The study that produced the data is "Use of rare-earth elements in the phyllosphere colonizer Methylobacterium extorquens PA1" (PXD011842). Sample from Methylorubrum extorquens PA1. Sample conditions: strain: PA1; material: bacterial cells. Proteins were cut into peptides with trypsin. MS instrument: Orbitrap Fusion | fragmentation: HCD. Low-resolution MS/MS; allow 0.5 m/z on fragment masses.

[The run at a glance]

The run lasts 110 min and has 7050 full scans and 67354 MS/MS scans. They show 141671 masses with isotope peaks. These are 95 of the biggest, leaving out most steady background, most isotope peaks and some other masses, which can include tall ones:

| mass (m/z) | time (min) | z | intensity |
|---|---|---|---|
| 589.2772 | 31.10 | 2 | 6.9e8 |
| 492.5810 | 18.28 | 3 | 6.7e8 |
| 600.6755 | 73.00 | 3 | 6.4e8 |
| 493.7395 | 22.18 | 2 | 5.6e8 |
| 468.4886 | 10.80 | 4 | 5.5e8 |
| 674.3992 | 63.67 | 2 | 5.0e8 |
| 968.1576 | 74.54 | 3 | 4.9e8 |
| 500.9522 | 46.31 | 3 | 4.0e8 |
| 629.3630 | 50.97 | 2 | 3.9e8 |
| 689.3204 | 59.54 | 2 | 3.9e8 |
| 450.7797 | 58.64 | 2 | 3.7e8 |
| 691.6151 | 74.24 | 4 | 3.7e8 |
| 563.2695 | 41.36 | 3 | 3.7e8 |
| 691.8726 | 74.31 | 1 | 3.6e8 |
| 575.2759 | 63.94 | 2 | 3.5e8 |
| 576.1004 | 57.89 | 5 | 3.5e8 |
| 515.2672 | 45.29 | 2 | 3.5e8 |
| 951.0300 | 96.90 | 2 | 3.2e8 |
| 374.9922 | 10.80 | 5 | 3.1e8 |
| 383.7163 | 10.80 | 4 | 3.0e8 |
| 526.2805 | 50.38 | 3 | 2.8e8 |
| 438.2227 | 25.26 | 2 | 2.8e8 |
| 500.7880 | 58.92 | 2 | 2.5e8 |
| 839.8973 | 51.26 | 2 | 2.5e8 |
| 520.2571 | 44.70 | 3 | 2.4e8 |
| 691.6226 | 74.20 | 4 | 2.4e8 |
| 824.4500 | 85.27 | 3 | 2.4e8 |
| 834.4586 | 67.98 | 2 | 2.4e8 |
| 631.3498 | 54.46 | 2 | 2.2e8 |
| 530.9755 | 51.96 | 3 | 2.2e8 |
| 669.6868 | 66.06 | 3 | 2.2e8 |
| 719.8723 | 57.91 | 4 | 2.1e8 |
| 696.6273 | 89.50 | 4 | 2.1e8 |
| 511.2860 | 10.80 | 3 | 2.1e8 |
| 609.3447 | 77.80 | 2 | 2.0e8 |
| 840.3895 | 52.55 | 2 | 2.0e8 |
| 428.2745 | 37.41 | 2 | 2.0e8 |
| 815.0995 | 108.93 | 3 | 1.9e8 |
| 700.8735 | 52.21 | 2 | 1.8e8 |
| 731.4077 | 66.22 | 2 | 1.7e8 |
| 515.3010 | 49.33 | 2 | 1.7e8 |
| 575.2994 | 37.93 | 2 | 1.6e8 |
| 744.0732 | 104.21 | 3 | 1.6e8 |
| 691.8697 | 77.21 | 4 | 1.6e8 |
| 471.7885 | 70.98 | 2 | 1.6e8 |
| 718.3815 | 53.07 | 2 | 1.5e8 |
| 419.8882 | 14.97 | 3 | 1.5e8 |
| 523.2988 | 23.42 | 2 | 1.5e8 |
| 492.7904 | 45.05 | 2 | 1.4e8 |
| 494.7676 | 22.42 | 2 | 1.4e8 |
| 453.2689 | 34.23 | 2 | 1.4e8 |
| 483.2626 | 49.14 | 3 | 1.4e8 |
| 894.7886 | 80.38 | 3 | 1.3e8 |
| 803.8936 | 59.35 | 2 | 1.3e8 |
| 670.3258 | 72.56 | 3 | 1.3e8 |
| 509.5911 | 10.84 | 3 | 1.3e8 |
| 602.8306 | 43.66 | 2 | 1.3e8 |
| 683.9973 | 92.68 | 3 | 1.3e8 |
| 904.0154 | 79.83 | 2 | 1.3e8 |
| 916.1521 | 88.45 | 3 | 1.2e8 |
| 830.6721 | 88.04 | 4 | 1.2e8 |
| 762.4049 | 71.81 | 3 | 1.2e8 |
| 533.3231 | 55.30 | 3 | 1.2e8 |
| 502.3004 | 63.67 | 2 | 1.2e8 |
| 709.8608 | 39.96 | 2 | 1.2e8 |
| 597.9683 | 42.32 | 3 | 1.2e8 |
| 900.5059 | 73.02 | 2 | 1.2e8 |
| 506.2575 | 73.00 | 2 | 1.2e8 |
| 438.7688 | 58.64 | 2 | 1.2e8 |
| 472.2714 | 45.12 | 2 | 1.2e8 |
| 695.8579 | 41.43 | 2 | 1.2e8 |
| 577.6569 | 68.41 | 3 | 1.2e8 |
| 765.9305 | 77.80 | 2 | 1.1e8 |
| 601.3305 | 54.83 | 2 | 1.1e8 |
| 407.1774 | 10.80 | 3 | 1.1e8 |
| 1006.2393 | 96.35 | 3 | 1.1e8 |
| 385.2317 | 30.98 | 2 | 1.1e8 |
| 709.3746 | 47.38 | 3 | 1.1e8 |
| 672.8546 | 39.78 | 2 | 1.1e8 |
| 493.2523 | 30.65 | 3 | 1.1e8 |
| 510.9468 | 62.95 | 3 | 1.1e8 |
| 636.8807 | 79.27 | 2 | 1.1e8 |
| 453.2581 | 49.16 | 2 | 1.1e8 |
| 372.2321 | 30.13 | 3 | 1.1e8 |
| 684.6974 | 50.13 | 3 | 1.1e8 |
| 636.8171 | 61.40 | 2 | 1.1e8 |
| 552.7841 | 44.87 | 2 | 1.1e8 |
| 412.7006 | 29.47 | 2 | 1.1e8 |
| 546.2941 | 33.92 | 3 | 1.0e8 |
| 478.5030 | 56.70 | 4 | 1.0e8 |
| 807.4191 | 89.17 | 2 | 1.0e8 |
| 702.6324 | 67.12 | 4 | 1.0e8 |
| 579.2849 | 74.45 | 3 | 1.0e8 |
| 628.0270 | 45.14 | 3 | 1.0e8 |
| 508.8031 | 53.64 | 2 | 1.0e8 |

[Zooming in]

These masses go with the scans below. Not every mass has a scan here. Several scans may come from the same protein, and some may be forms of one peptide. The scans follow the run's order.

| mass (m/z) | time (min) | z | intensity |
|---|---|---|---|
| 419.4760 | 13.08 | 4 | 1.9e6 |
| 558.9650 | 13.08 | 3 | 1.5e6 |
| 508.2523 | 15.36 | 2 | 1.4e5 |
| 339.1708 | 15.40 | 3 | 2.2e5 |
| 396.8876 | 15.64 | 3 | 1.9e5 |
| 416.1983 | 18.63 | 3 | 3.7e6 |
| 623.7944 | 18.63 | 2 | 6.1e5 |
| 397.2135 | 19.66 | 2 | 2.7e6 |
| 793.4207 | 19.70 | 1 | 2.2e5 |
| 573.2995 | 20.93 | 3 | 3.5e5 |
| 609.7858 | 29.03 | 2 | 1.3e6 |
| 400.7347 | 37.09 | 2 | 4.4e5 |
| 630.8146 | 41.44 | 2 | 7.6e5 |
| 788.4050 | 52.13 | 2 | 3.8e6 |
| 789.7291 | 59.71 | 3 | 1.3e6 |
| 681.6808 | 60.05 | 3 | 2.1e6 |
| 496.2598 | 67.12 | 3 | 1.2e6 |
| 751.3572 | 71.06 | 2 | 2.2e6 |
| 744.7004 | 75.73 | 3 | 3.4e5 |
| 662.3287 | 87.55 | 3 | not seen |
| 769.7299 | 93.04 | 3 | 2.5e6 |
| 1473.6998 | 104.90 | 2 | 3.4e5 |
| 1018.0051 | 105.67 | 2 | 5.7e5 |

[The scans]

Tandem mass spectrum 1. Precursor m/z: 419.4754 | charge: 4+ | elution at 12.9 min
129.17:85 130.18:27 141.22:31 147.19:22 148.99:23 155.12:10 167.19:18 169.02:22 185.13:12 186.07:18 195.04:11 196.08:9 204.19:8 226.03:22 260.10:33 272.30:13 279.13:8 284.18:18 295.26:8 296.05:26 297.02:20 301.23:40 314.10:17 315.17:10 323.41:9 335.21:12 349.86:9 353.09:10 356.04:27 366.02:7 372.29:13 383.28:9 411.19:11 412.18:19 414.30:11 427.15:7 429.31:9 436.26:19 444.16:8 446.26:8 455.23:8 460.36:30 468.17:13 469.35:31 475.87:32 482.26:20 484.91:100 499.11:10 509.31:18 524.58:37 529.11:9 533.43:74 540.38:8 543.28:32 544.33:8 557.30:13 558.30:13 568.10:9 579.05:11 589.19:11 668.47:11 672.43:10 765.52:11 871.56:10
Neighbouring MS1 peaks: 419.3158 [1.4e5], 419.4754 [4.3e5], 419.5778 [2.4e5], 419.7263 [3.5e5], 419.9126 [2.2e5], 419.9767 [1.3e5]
Sequence: GAPAPSEPPGAADKKPGK - 99%
Source protein: Tetratricopeptide TPR_2 repeat protein (TK0001_2633, A0A2N9APG1, Methylorubrum extorquens)
Interpreted peaks:
- 484.91: y10++
- 129.17: b2 or y1-H2O
- 533.43: y11++
- 301.23: y3
- 226.03: b3
- 147.19: y1
- 436.26: y9++
- 284.18: y3-NH3
- 557.30: y5
- 871.56: y9
- 672.43: y6
- 429.31: y4
- 540.38: y5-NH3 or y17+++
- 204.19: y2
- 427.15: y9-H2O++

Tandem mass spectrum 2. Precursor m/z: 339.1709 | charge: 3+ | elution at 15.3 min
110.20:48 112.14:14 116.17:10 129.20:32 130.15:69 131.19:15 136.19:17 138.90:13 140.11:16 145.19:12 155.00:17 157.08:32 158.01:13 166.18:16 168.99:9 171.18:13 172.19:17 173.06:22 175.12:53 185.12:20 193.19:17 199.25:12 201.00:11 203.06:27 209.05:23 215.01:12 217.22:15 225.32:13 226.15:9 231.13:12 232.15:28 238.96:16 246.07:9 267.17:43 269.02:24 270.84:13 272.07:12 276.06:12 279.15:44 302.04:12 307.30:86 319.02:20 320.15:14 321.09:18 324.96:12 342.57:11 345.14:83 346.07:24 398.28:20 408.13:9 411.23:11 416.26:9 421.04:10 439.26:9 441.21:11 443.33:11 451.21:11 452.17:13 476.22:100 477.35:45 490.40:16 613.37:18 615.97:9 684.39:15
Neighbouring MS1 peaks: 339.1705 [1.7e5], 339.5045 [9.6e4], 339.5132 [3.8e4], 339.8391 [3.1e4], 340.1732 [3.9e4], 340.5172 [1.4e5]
Sequence: TTEAHMLGR - 99%
Source protein: SGNH/GDSL hydrolase family protein (KEC54_04950, A0AAX3WJA9, Methylorubrum extorquens)
Interpreted peaks:
- 476.22: y4
- 307.30: y5++
- 345.14: y3
- 175.12: y1
- 110.20: H immonium
- 157.08: y1-H2O
- 232.15: y2
- 203.06: b2
- 185.12: b2-H2O
- 613.37: y5
- 684.39: y6
- 270.84: b5++

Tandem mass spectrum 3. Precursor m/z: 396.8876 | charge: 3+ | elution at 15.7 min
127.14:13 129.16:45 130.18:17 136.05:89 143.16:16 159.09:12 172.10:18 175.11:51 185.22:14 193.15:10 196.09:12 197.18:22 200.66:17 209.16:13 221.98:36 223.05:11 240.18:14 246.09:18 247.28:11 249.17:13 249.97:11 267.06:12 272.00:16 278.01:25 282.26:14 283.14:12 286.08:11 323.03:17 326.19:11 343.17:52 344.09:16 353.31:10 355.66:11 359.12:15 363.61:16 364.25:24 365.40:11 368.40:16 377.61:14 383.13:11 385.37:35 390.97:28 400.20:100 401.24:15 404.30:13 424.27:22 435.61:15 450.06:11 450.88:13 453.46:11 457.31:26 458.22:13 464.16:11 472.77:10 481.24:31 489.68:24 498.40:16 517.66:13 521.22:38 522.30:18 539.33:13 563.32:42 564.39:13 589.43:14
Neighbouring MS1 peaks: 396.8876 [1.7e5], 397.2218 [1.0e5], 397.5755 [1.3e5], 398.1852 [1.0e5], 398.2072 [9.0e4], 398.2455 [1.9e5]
Sequence: QLKAGQYGPAR - 99%
Source protein: Tetratricopeptide TPR_2 repeat protein (TK0001_2633, A0A2N9APG1, Methylorubrum extorquens)
Interpreted peaks:
- 400.20: y4
- 136.05: Y immonium
- 343.17: y3
- 175.11: y1
- 563.32: y5
- 246.09: y2
- 401.24: y4 iso1
- 282.26: y5++
- 564.39: y5 iso1
- 326.19: y3-NH3

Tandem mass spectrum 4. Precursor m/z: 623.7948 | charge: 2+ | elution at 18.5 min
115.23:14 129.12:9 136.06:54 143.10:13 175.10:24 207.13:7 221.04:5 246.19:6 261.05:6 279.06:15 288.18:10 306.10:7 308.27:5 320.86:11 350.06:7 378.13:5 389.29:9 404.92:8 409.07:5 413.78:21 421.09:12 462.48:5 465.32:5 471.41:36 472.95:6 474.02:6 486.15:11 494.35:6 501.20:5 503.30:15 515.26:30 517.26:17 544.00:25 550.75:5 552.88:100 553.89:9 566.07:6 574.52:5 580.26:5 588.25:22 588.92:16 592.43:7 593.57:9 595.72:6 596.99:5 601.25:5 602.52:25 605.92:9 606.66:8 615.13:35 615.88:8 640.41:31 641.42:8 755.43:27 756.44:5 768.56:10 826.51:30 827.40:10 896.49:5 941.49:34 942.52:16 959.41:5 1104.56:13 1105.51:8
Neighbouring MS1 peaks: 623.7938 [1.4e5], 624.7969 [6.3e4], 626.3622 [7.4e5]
Sequence: AAYDADHNTLR - 99%
Source protein: Tetratricopeptide TPR_2 repeat protein (TK0001_2633, A0A2N9APG1, Methylorubrum extorquens)
Interpreted peaks:
- 552.88: y9++
- 136.06: Y immonium
- 471.41: y8++
- 615.13: prec-H2O++
- 941.49: y8
- 640.41: y5
- 826.51: y7
- 755.43: y6
- 544.00: y9-H2O++
- 175.10: y1
- 588.25: y10++
- 413.78: y7++
- 942.52: y8 iso1
- 503.30: y4
- 115.23: a2
- 1104.56: y9
- 143.10: b2
- 421.09: b4
- 320.86: y5++
- 827.40: y7 iso1
- 288.18: b3-H2O or y2
- 389.29: y3
- 641.42: y5 iso1
- 1105.51: y9 iso1
- 306.10: b3
- 756.44: y6 iso1
- 959.41: b9

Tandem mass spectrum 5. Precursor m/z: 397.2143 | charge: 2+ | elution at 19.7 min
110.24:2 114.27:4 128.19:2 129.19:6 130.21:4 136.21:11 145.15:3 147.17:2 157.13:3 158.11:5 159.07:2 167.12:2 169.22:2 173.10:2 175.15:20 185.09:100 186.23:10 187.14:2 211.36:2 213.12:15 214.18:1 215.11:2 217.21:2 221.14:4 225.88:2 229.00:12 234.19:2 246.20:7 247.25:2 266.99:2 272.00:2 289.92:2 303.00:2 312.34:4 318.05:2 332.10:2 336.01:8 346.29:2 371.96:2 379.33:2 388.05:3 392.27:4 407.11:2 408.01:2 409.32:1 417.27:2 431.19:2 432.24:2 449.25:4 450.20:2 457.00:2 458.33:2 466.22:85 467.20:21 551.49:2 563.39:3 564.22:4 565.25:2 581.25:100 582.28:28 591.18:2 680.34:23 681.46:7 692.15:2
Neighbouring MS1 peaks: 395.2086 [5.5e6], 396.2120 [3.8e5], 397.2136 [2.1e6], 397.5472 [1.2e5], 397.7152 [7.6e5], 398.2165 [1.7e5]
Sequence: IVDGYAR - 99%
Source protein: Tetratricopeptide TPR_2 repeat protein (TK0001_2633, A0A2N9APG1, Methylorubrum extorquens)
Interpreted peaks:
- 581.25: y5
- 185.09: a2
- 466.22: y4
- 582.28: y5 iso1
- 680.34: y6
- 467.20: y4 iso1
- 175.15: y1
- 213.12: b2
- 136.21: Y immonium
- 681.46: y6 iso1
- 246.20: y2
- 158.11: y1-NH3
- 449.25: y4-NH3
- 564.22: y5-NH3
- 392.27: y3-NH3
- 157.13: y1-H2O
- 565.25: y5-NH3 iso1
- 450.20: y4-NH3 iso1

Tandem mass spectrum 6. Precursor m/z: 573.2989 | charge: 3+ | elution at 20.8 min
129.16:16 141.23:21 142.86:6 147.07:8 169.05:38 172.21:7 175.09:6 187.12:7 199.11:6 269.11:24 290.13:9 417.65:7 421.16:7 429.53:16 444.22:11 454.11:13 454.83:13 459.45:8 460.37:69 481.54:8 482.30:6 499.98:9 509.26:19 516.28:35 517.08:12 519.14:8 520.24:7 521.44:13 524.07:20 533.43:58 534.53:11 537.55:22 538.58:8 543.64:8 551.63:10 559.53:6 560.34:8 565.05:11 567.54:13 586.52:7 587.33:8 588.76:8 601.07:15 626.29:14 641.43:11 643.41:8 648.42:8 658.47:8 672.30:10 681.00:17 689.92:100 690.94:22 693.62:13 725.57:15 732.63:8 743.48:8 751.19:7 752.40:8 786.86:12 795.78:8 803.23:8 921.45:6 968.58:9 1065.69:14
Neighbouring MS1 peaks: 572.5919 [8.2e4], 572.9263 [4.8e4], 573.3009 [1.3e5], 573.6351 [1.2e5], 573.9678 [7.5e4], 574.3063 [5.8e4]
Against scan 1, this peptide measures about 43.00 Da heavier. The peaks in common include scan 1's y1, y4, y6 and y11++. Shifted by that mass: scan 1's b3 to 269.11.
Sequence: [Carbamyl]-GAPAPSEPPGAADKKPGK - 80%
Source protein: Tetratricopeptide TPR_2 repeat protein (TK0001_2633, A0A2N9APG1, Methylorubrum extorquens), if the peptide is right
Interpreted peaks:
- 689.92: y14++
- 460.37: y14+++
- 533.43: y11++
- 516.28: y16+++
- 269.11: b3
- 524.07: b12++ or b6
- 681.00: y14-H2O++
- 129.16: y1-H2O
- 429.53: y4
- 725.57: y15++
- 1065.69: y11
- 567.54: prec-H2O+++
- 786.86: b17++
- 641.43: y13++
- 672.30: y6
- 968.58: y10
- 147.07: y1
- 743.48: y7
- 172.21: b2
- 187.12: y2-NH3

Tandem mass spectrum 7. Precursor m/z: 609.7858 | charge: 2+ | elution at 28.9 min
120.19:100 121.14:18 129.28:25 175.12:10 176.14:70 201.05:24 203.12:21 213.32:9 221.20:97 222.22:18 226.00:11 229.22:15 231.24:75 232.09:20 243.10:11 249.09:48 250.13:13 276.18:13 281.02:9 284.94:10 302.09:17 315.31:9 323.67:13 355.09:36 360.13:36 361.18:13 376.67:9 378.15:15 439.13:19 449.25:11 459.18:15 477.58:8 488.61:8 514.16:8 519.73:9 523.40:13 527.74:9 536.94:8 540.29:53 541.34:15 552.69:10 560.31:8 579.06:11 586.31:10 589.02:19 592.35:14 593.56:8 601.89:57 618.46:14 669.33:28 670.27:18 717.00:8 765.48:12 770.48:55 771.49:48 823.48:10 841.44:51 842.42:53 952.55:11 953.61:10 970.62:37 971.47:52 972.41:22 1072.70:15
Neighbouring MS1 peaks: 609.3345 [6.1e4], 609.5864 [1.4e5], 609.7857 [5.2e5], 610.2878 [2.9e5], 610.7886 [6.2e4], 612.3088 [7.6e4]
Sequence: FTEATETYTR - 99%
Source protein: Tetratricopeptide TPR_2 repeat protein (TK0001_2633, A0A2N9APG1, Methylorubrum extorquens)
Interpreted peaks:
- 221.20: a2
- 770.48: y6
- 540.29: y4
- 841.44: y7
- 249.09: b2
- 970.62: y8
- 360.13: b3-H2O
- 669.33: y5
- 439.13: y3
- 378.15: b3
- 541.34: y4 iso1
- 276.18: y2
- 449.25: b4
- 175.12: y1

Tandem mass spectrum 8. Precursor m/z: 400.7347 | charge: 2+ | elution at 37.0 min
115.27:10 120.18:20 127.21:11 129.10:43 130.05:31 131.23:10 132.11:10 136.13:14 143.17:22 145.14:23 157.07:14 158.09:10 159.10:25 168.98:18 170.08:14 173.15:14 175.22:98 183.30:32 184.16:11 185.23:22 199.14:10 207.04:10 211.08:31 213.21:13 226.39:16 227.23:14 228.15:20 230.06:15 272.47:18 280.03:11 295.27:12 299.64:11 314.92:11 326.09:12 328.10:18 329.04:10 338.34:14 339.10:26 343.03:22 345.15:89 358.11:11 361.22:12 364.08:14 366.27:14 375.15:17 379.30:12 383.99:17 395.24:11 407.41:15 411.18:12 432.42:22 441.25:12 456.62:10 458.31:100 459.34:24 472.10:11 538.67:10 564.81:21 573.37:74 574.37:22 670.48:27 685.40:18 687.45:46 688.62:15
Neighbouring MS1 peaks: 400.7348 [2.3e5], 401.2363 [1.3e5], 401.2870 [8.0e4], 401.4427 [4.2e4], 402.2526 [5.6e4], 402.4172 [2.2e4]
Sequence: LNDLGLR - 99%
Source protein: SGNH/GDSL hydrolase family protein (KEC54_04950, A0AAX3WJA9, Methylorubrum extorquens)
Interpreted peaks:
- 458.31: y4
- 175.22: y1
- 345.15: y3
- 573.37: y5
- 687.45: y6
- 211.08: b2-NH3
- 459.34: y4 iso1
- 343.03: b3
- 574.37: y5 iso1
- 228.15: b2
- 688.62: y6 iso1
- 326.09: b3-NH3

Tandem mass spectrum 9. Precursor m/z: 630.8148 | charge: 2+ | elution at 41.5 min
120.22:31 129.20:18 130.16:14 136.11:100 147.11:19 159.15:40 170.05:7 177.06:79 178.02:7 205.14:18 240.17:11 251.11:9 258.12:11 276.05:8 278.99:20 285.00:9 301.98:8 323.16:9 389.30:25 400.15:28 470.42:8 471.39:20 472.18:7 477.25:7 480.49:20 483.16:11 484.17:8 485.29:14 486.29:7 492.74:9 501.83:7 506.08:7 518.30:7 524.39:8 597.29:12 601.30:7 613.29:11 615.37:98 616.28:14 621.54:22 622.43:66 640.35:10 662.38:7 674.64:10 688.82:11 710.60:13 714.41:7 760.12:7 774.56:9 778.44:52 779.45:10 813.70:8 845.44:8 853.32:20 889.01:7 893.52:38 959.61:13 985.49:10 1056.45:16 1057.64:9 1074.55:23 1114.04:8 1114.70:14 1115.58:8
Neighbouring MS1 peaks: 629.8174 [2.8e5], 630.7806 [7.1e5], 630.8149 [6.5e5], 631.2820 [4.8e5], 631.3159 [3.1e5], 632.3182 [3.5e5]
Sequence: WDDAVRELEK - 99%
Source protein: Tetratricopeptide TPR_2 repeat protein (TK0001_2633, A0A2N9APG1, Methylorubrum extorquens)
Interpreted peaks:
- 389.30: y3
- 1074.55: y9
- 480.49: y8++
- 147.11: y1
- 129.20: y1-H2O
- 1114.70: b9
- 959.61: y8
- 258.12: y2-H2O
- 985.49: b8
- 674.64: y5
- 276.05: y2
- 1115.58: b9 iso1
- 301.98: b2
- 470.42: b4-H2O
- 518.30: y4

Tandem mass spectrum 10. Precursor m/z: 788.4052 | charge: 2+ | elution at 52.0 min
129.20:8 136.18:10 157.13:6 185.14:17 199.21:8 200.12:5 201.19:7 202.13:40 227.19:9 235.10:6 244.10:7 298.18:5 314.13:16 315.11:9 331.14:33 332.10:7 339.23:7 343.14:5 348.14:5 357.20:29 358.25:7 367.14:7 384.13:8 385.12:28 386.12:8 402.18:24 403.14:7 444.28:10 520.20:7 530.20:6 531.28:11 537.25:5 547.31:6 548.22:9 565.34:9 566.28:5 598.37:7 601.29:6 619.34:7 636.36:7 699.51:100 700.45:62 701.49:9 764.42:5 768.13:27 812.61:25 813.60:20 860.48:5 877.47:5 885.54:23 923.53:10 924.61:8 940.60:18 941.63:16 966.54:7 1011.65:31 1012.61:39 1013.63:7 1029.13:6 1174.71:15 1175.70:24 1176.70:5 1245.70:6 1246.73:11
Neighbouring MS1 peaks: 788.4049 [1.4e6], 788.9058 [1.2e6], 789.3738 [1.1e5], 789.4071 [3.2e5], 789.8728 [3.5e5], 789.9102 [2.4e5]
Sequence: SNEAYAQIPASSPLK - 99%
Source protein: Tetratricopeptide TPR_2 repeat protein (TK0001_2633, A0A2N9APG1, Methylorubrum extorquens)
Interpreted peaks:
- 699.51: y7
- 202.13: b2
- 331.14: b3
- 1011.65: y10
- 357.20: y3
- 385.12: b4-NH3
- 812.61: y8
- 402.18: b4
- 940.60: y9
- 185.14: b2-NH3
- 314.13: b3-NH3
- 1174.71: y11
- 531.28: y5
- 923.53: y9-NH3
- 136.18: Y immonium
- 444.28: y4
- 565.34: b5
- 548.22: b5-NH3
- 384.13: b4-H2O
- 386.12: b4-NH3 iso1
- 129.20: y1-H2O
- 619.34: b6-NH3
- 358.25: y3 iso1
- 339.23: y3-H2O
- 636.36: b6
- 403.14: b4 iso1
- 1245.70: y12
- 547.31: b5-H2O
- 877.47: b8
- 860.48: b8-NH3
- 764.42: b7
- 537.25: a5

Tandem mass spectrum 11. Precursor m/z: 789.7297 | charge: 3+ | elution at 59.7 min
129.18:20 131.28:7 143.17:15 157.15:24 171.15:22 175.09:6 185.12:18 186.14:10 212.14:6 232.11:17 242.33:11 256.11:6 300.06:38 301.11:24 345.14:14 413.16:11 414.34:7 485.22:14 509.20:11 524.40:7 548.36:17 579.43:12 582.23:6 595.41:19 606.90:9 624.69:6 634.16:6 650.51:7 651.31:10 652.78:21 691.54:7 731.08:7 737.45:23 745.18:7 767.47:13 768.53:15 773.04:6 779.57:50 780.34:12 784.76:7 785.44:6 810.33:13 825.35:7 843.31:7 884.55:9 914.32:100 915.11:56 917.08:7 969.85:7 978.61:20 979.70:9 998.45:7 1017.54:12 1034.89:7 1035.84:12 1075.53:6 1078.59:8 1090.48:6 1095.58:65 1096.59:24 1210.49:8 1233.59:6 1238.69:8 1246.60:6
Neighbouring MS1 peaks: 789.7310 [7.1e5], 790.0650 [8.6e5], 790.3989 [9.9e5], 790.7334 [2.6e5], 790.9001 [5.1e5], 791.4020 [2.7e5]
Sequence: AVELKPGDPTINDHLGDAYWR - 99%
Source protein: Tetratricopeptide TPR_2 repeat protein (TK0001_2633, A0A2N9APG1, Methylorubrum extorquens)
Interpreted peaks:
- 914.32: y16++
- 779.57: y13++
- 300.06: b3
- 157.15: y1-H2O
- 171.15: b2
- 595.41: y4
- 143.17: a2
- 810.33: b8
- 767.47: y6
- 1017.54: y8
- 413.16: b4
- 509.20: y8++
- 1034.89: y18++
- 731.08: y12++
- 175.09: y1
- 1246.60: y10

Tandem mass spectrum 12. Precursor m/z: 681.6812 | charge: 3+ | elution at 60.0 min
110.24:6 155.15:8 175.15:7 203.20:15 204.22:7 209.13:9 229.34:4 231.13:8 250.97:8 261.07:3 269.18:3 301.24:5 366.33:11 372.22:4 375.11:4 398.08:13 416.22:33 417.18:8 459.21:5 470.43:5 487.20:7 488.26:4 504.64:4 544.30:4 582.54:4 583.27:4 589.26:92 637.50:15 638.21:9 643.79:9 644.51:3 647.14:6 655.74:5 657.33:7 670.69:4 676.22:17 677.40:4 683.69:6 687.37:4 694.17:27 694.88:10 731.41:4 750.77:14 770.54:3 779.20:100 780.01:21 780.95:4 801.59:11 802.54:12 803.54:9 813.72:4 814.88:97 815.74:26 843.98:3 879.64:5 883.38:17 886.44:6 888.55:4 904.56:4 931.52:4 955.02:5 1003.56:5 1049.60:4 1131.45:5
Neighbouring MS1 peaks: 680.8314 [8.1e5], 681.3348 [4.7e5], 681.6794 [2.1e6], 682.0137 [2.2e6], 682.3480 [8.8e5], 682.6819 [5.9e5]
Sequence: DYHAGLIASVIGDRAEAER - 99%
Source protein: Tetratricopeptide TPR_2 repeat protein (TK0001_2633, A0A2N9APG1, Methylorubrum extorquens)
Interpreted peaks:
- 779.20: y15++
- 814.88: y16++
- 589.26: y17+++
- 416.22: b3
- 694.17: y13++
- 883.38: y17++
- 637.50: y12++
- 750.77: y14++
- 398.08: b3-H2O
- 366.33: y6++
- 417.18: b3 iso1
- 657.33: b6
- 175.15: y1
- 110.24: H immonium
- 886.44: y8-NH3
- 375.11: y3
- 544.30: b5
- 731.41: y6
- 261.07: b2-H2O

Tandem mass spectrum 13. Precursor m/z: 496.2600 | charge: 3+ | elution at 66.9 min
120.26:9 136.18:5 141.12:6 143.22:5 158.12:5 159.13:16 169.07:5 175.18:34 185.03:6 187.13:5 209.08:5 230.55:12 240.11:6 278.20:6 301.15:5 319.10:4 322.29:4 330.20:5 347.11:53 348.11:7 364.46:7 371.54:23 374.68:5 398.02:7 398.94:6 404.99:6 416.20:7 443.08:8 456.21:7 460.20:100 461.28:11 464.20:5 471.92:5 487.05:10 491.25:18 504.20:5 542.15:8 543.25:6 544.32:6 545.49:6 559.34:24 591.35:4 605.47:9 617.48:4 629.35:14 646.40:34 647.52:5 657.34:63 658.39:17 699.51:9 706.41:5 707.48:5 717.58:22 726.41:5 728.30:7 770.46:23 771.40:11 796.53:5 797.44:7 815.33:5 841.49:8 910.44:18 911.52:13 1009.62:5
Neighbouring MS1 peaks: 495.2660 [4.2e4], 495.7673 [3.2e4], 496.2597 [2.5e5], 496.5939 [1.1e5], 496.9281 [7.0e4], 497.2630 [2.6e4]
Against scan 12, this peptide measures about 556.26 Da lighter. The peaks in common include that scan's b3, b5, b6 and y1.
Sequence: DYHAGLIASVIGDR - 99%
Source protein: Tetratricopeptide TPR_2 repeat protein (TK0001_2633, A0A2N9APG1, Methylorubrum extorquens)
Interpreted peaks:
- 460.20: y4
- 657.34: b6
- 347.11: y3
- 646.40: y6
- 175.18: y1
- 559.34: y5
- 770.46: b7
- 717.58: y7
- 910.44: b9-H2O
- 658.39: b6 iso1
- 629.35: y6-NH3 or a6
- 911.52: b9-H2O iso1
- 461.28: y4 iso1
- 771.40: b7 iso1
- 841.49: b8
- 416.20: b3
- 544.32: b5
- 330.20: y3-NH3
- 158.12: y1-NH3
- 647.52: y6 iso1
- 136.18: Y immonium

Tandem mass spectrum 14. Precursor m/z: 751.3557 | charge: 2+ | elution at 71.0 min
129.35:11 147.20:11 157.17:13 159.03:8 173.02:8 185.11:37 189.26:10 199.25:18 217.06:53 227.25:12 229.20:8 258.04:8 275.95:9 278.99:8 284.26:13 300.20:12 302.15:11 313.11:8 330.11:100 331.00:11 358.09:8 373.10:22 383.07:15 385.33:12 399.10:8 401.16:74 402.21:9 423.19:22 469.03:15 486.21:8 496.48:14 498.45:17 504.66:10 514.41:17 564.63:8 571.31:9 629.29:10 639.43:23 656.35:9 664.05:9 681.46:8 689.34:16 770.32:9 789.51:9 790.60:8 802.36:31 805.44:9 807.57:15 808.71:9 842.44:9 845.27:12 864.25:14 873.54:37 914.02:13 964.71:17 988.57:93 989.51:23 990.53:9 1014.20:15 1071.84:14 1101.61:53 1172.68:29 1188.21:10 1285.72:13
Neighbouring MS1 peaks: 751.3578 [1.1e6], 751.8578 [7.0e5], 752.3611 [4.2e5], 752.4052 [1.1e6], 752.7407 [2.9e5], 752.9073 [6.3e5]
Sequence: TDLAIDAYSEFEK - 99%
Source protein: Tetratricopeptide TPR_2 repeat protein (TK0001_2633, A0A2N9APG1, Methylorubrum extorquens)
Interpreted peaks:
- 330.11: b3
- 988.57: y8
- 401.16: b4
- 217.06: b2
- 1101.61: y9
- 873.54: y7
- 802.36: y6
- 1172.68: y10
- 639.43: y5
- 989.51: y8 iso1
- 423.19: y3
- 199.25: b2-H2O
- 514.41: b5
- 1285.72: y11
- 147.20: y1
- 629.29: b6
- 189.26: a2
- 402.21: b4 iso1
- 313.11: b3-NH3

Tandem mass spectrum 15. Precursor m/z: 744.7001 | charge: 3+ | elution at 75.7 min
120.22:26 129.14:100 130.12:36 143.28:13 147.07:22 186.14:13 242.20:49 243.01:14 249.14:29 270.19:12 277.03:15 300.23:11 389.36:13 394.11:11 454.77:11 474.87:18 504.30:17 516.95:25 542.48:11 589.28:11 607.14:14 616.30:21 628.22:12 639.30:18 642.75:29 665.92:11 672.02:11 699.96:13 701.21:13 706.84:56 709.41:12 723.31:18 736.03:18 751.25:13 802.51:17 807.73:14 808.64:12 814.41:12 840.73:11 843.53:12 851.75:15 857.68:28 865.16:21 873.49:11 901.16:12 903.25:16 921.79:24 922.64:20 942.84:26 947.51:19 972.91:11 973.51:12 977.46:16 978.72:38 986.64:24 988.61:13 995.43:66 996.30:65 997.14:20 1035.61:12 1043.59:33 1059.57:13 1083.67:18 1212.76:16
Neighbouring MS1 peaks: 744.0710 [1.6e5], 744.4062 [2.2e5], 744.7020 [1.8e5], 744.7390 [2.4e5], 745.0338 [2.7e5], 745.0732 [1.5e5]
Against scan 14, the neutral mass is about 730.38 Da heavier. The peaks in common include that scan's y1, y5, y6, y7 and y8. Shifted by that mass: scan 14's b2 to 947.51 (b9 here).
Sequence: FEAGIGRTDLAIDAYSEFEK - 99%
Source protein: Tetratricopeptide TPR_2 repeat protein (TK0001_2633, A0A2N9APG1, Methylorubrum extorquens)
Interpreted peaks:
- 129.14: y1-H2O
- 706.84: b14-H2O++
- 978.72: y18++
- 249.14: a2
- 942.84: y17++
- 147.07: y1
- 947.51: b9
- 639.30: y5
- 802.51: y6
- 277.03: b2
- 751.25: y13++
- 988.61: y8
- 814.41: b8-H2O
- 873.49: y7

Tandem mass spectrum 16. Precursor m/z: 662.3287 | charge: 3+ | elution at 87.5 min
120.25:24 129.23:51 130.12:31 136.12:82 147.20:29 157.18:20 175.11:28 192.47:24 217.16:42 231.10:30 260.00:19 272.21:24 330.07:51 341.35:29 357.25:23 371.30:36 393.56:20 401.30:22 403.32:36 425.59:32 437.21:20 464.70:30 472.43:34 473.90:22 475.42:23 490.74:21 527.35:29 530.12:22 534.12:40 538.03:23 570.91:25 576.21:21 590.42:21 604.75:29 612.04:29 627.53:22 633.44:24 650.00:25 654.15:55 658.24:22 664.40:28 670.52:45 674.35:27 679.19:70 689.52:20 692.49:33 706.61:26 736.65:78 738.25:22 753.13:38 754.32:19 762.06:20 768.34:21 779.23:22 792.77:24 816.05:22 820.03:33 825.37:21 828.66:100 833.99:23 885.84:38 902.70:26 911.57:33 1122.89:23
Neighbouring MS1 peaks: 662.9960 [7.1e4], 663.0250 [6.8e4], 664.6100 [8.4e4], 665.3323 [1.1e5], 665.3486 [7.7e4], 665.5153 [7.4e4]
Compared with scan 14, this peptide measures about 483.27 Da heavier. The peaks in common include that scan's b2, b3 and b4.
Sequence: TDLAIDAYSEFEKVMPR - 99%
Source protein: Tetratricopeptide TPR_2 repeat protein (TK0001_2633, A0A2N9APG1, Methylorubrum extorquens)
Interpreted peaks:
- 828.66: y14++
- 136.12: Y immonium
- 736.65: y12++
- 679.19: y11++
- 330.07: b3
- 217.16: b2
- 403.32: y3
- 175.11: y1
- 120.25: F immonium
- 272.21: y2
- 401.30: b4
- 157.18: y1-H2O

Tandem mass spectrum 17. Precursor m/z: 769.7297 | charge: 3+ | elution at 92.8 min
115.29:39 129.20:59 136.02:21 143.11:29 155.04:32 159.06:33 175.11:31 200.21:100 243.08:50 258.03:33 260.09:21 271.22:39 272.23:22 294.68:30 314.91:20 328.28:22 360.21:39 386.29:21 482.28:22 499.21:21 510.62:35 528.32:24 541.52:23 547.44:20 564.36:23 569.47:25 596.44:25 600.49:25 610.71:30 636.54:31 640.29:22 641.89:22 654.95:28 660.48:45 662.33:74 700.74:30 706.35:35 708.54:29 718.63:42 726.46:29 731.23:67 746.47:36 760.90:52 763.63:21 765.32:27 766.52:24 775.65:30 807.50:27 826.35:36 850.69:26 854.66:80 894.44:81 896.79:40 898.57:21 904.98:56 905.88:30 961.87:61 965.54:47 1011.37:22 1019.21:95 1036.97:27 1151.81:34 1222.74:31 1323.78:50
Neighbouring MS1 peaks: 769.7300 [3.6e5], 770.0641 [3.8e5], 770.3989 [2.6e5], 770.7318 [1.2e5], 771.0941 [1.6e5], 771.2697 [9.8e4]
Sequence: GAAADLTGTLLTAWAYAGAGDGKR - 99%
Source protein: Tetratricopeptide TPR_2 repeat protein (TK0001_2633, A0A2N9APG1, Methylorubrum extorquens)
Interpreted peaks:
- 200.21: b3
- 1019.21: y20++
- 894.44: y9
- 854.66: y17++
- 662.33: y13++
- 961.87: y19++
- 129.20: b2
- 904.98: y18++
- 1323.78: y13
- 965.54: y10
- 660.48: y7
- 360.21: y3
- 271.22: b4
- 826.35: y16++
- 1151.81: y11
- 159.06: W immonium
- 175.11: y1
- 1222.74: y12
- 775.65: y15++
- 600.49: b7
- 482.28: b6-NH3
- 136.02: Y immonium
- 499.21: b6
- 386.29: b5

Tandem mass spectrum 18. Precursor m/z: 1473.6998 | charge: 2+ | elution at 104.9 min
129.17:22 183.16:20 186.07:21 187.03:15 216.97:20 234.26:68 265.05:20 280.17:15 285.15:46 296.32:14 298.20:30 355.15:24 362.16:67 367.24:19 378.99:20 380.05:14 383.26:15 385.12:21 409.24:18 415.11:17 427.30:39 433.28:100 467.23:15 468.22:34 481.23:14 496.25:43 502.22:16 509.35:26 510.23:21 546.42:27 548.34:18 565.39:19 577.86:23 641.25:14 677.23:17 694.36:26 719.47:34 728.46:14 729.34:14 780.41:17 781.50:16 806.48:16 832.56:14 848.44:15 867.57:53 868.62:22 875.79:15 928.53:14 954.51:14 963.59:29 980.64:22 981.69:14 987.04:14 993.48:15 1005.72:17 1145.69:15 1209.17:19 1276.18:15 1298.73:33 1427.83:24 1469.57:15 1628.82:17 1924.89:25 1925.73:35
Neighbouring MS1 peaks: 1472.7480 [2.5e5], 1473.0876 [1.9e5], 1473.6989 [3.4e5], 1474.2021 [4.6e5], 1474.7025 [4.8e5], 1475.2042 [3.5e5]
Sequence: ESSPLSEYEPAESLEGNFLSAYIAGASK - 90%
Source protein: Tetratricopeptide TPR_2 repeat protein (TK0001_2633, A0A2N9APG1, Methylorubrum extorquens)
Interpreted peaks:
- 433.28: y5
- 234.26: y2
- 362.16: y4
- 867.57: y9
- 496.25: b5-H2O
- 1298.73: y13
- 546.42: y6
- 1427.83: y14
- 129.17: y1-H2O
- 980.64: y10
- 868.62: y9 iso1
- 780.41: y8
- 383.26: b4-H2O
- 981.69: y10 iso1

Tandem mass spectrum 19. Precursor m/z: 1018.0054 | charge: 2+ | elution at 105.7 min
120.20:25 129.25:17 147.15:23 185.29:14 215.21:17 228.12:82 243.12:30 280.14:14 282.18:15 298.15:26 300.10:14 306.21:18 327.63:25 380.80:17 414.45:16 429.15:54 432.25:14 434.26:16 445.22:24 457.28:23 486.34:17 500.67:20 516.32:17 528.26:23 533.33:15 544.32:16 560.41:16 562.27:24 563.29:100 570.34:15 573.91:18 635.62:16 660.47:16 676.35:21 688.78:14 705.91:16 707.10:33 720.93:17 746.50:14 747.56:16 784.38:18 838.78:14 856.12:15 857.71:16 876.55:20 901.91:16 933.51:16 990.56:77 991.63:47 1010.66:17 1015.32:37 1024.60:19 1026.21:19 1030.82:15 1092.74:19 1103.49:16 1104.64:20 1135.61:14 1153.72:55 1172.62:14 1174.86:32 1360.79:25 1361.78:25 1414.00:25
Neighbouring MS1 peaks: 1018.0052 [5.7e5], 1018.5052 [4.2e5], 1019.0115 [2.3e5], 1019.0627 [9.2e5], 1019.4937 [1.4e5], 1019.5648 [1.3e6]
Sequence: VDIEAFGEALDESVQWVK - 99%
Source protein: SGNH/GDSL hydrolase family protein (KEC54_04950, A0AAX3WJA9, Methylorubrum extorquens)
Interpreted peaks:
- 228.12: y2-H2O
- 990.56: y8
- 991.63: y8 iso1
- 1174.86: y10
- 120.20: F immonium
- 1360.79: y12
- 1361.78: y12 iso1
- 528.26: b5
- 457.28: b4
- 147.15: y1
- 215.21: b2
- 129.25: y1-H2O
- 1103.49: y9
- 560.41: y4
- 432.25: y3
- 746.50: y6

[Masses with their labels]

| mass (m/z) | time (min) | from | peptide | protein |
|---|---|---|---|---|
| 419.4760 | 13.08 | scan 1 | GAPAPSEPPGAADKKPGK | Tetratricopeptide TPR_2 repeat protein (A0A2N9APG1) |
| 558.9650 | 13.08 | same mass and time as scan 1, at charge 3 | GAPAPSEPPGAADKKPGK | Tetratricopeptide TPR_2 repeat protein (A0A2N9APG1) |
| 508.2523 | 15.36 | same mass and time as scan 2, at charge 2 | TTEAHMLGR | SGNH/GDSL hydrolase family protein (A0AAX3WJA9) |
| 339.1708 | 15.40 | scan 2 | TTEAHMLGR | SGNH/GDSL hydrolase family protein (A0AAX3WJA9) |
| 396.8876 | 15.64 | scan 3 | QLKAGQYGPAR | Tetratricopeptide TPR_2 repeat protein (A0A2N9APG1) |
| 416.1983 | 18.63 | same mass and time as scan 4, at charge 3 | AAYDADHNTLR | Tetratricopeptide TPR_2 repeat protein (A0A2N9APG1) |
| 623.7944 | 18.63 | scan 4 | AAYDADHNTLR | Tetratricopeptide TPR_2 repeat protein (A0A2N9APG1) |
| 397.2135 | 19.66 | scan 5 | IVDGYAR | Tetratricopeptide TPR_2 repeat protein (A0A2N9APG1) |
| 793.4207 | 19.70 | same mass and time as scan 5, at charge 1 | IVDGYAR | Tetratricopeptide TPR_2 repeat protein (A0A2N9APG1) |
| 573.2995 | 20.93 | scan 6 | [Carbamyl]-GAPAPSEPPGAADKKPGK (uncertain) | Tetratricopeptide TPR_2 repeat protein (A0A2N9APG1), if the peptide is right |
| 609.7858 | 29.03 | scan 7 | FTEATETYTR | Tetratricopeptide TPR_2 repeat protein (A0A2N9APG1) |
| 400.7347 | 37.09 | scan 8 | LNDLGLR | SGNH/GDSL hydrolase family protein (A0AAX3WJA9) |
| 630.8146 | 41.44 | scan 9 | WDDAVRELEK | Tetratricopeptide TPR_2 repeat protein (A0A2N9APG1) |
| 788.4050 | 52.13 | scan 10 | SNEAYAQIPASSPLK | Tetratricopeptide TPR_2 repeat protein (A0A2N9APG1) |
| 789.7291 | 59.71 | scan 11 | AVELKPGDPTINDHLGDAYWR | Tetratricopeptide TPR_2 repeat protein (A0A2N9APG1) |
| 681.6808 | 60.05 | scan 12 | DYHAGLIASVIGDRAEAER | Tetratricopeptide TPR_2 repeat protein (A0A2N9APG1) |
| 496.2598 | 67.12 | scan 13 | DYHAGLIASVIGDR | Tetratricopeptide TPR_2 repeat protein (A0A2N9APG1) |
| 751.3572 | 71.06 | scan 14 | TDLAIDAYSEFEK | Tetratricopeptide TPR_2 repeat protein (A0A2N9APG1) |
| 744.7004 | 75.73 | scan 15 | FEAGIGRTDLAIDAYSEFEK | Tetratricopeptide TPR_2 repeat protein (A0A2N9APG1) |
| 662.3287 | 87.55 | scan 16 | TDLAIDAYSEFEKVMPR | Tetratricopeptide TPR_2 repeat protein (A0A2N9APG1) |
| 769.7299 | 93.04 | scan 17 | GAAADLTGTLLTAWAYAGAGDGKR | Tetratricopeptide TPR_2 repeat protein (A0A2N9APG1) |
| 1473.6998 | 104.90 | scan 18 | ESSPLSEYEPAESLEGNFLSAYIAGASK | Tetratricopeptide TPR_2 repeat protein (A0A2N9APG1) |
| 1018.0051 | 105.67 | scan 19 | VDIEAFGEALDESVQWVK | SGNH/GDSL hydrolase family protein (A0AAX3WJA9) |

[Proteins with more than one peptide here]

- Scans 1, 3, 4, 5, 7, 9, 10, 11, 12, 13, 14, 15, 16, 17 and 18: 15 peptides of Tetratricopeptide TPR_2 repeat protein (TK0001_2633, A0A2N9APG1, Methylorubrum extorquens). These scans cover residues 36-63, 127-137, 146-169, 188-206, 210-251, 333-347, 398-407, 511-541 and 616-633 of its 633 residues. Scan 6 may belong here too.
- Scans 2, 8 and 19: 3 peptides of SGNH/GDSL hydrolase family protein (KEC54_04950, A0AAX3WJA9, Methylorubrum extorquens). These scans cover residues 166-183, 239-247 and 251-257 of its 327 residues.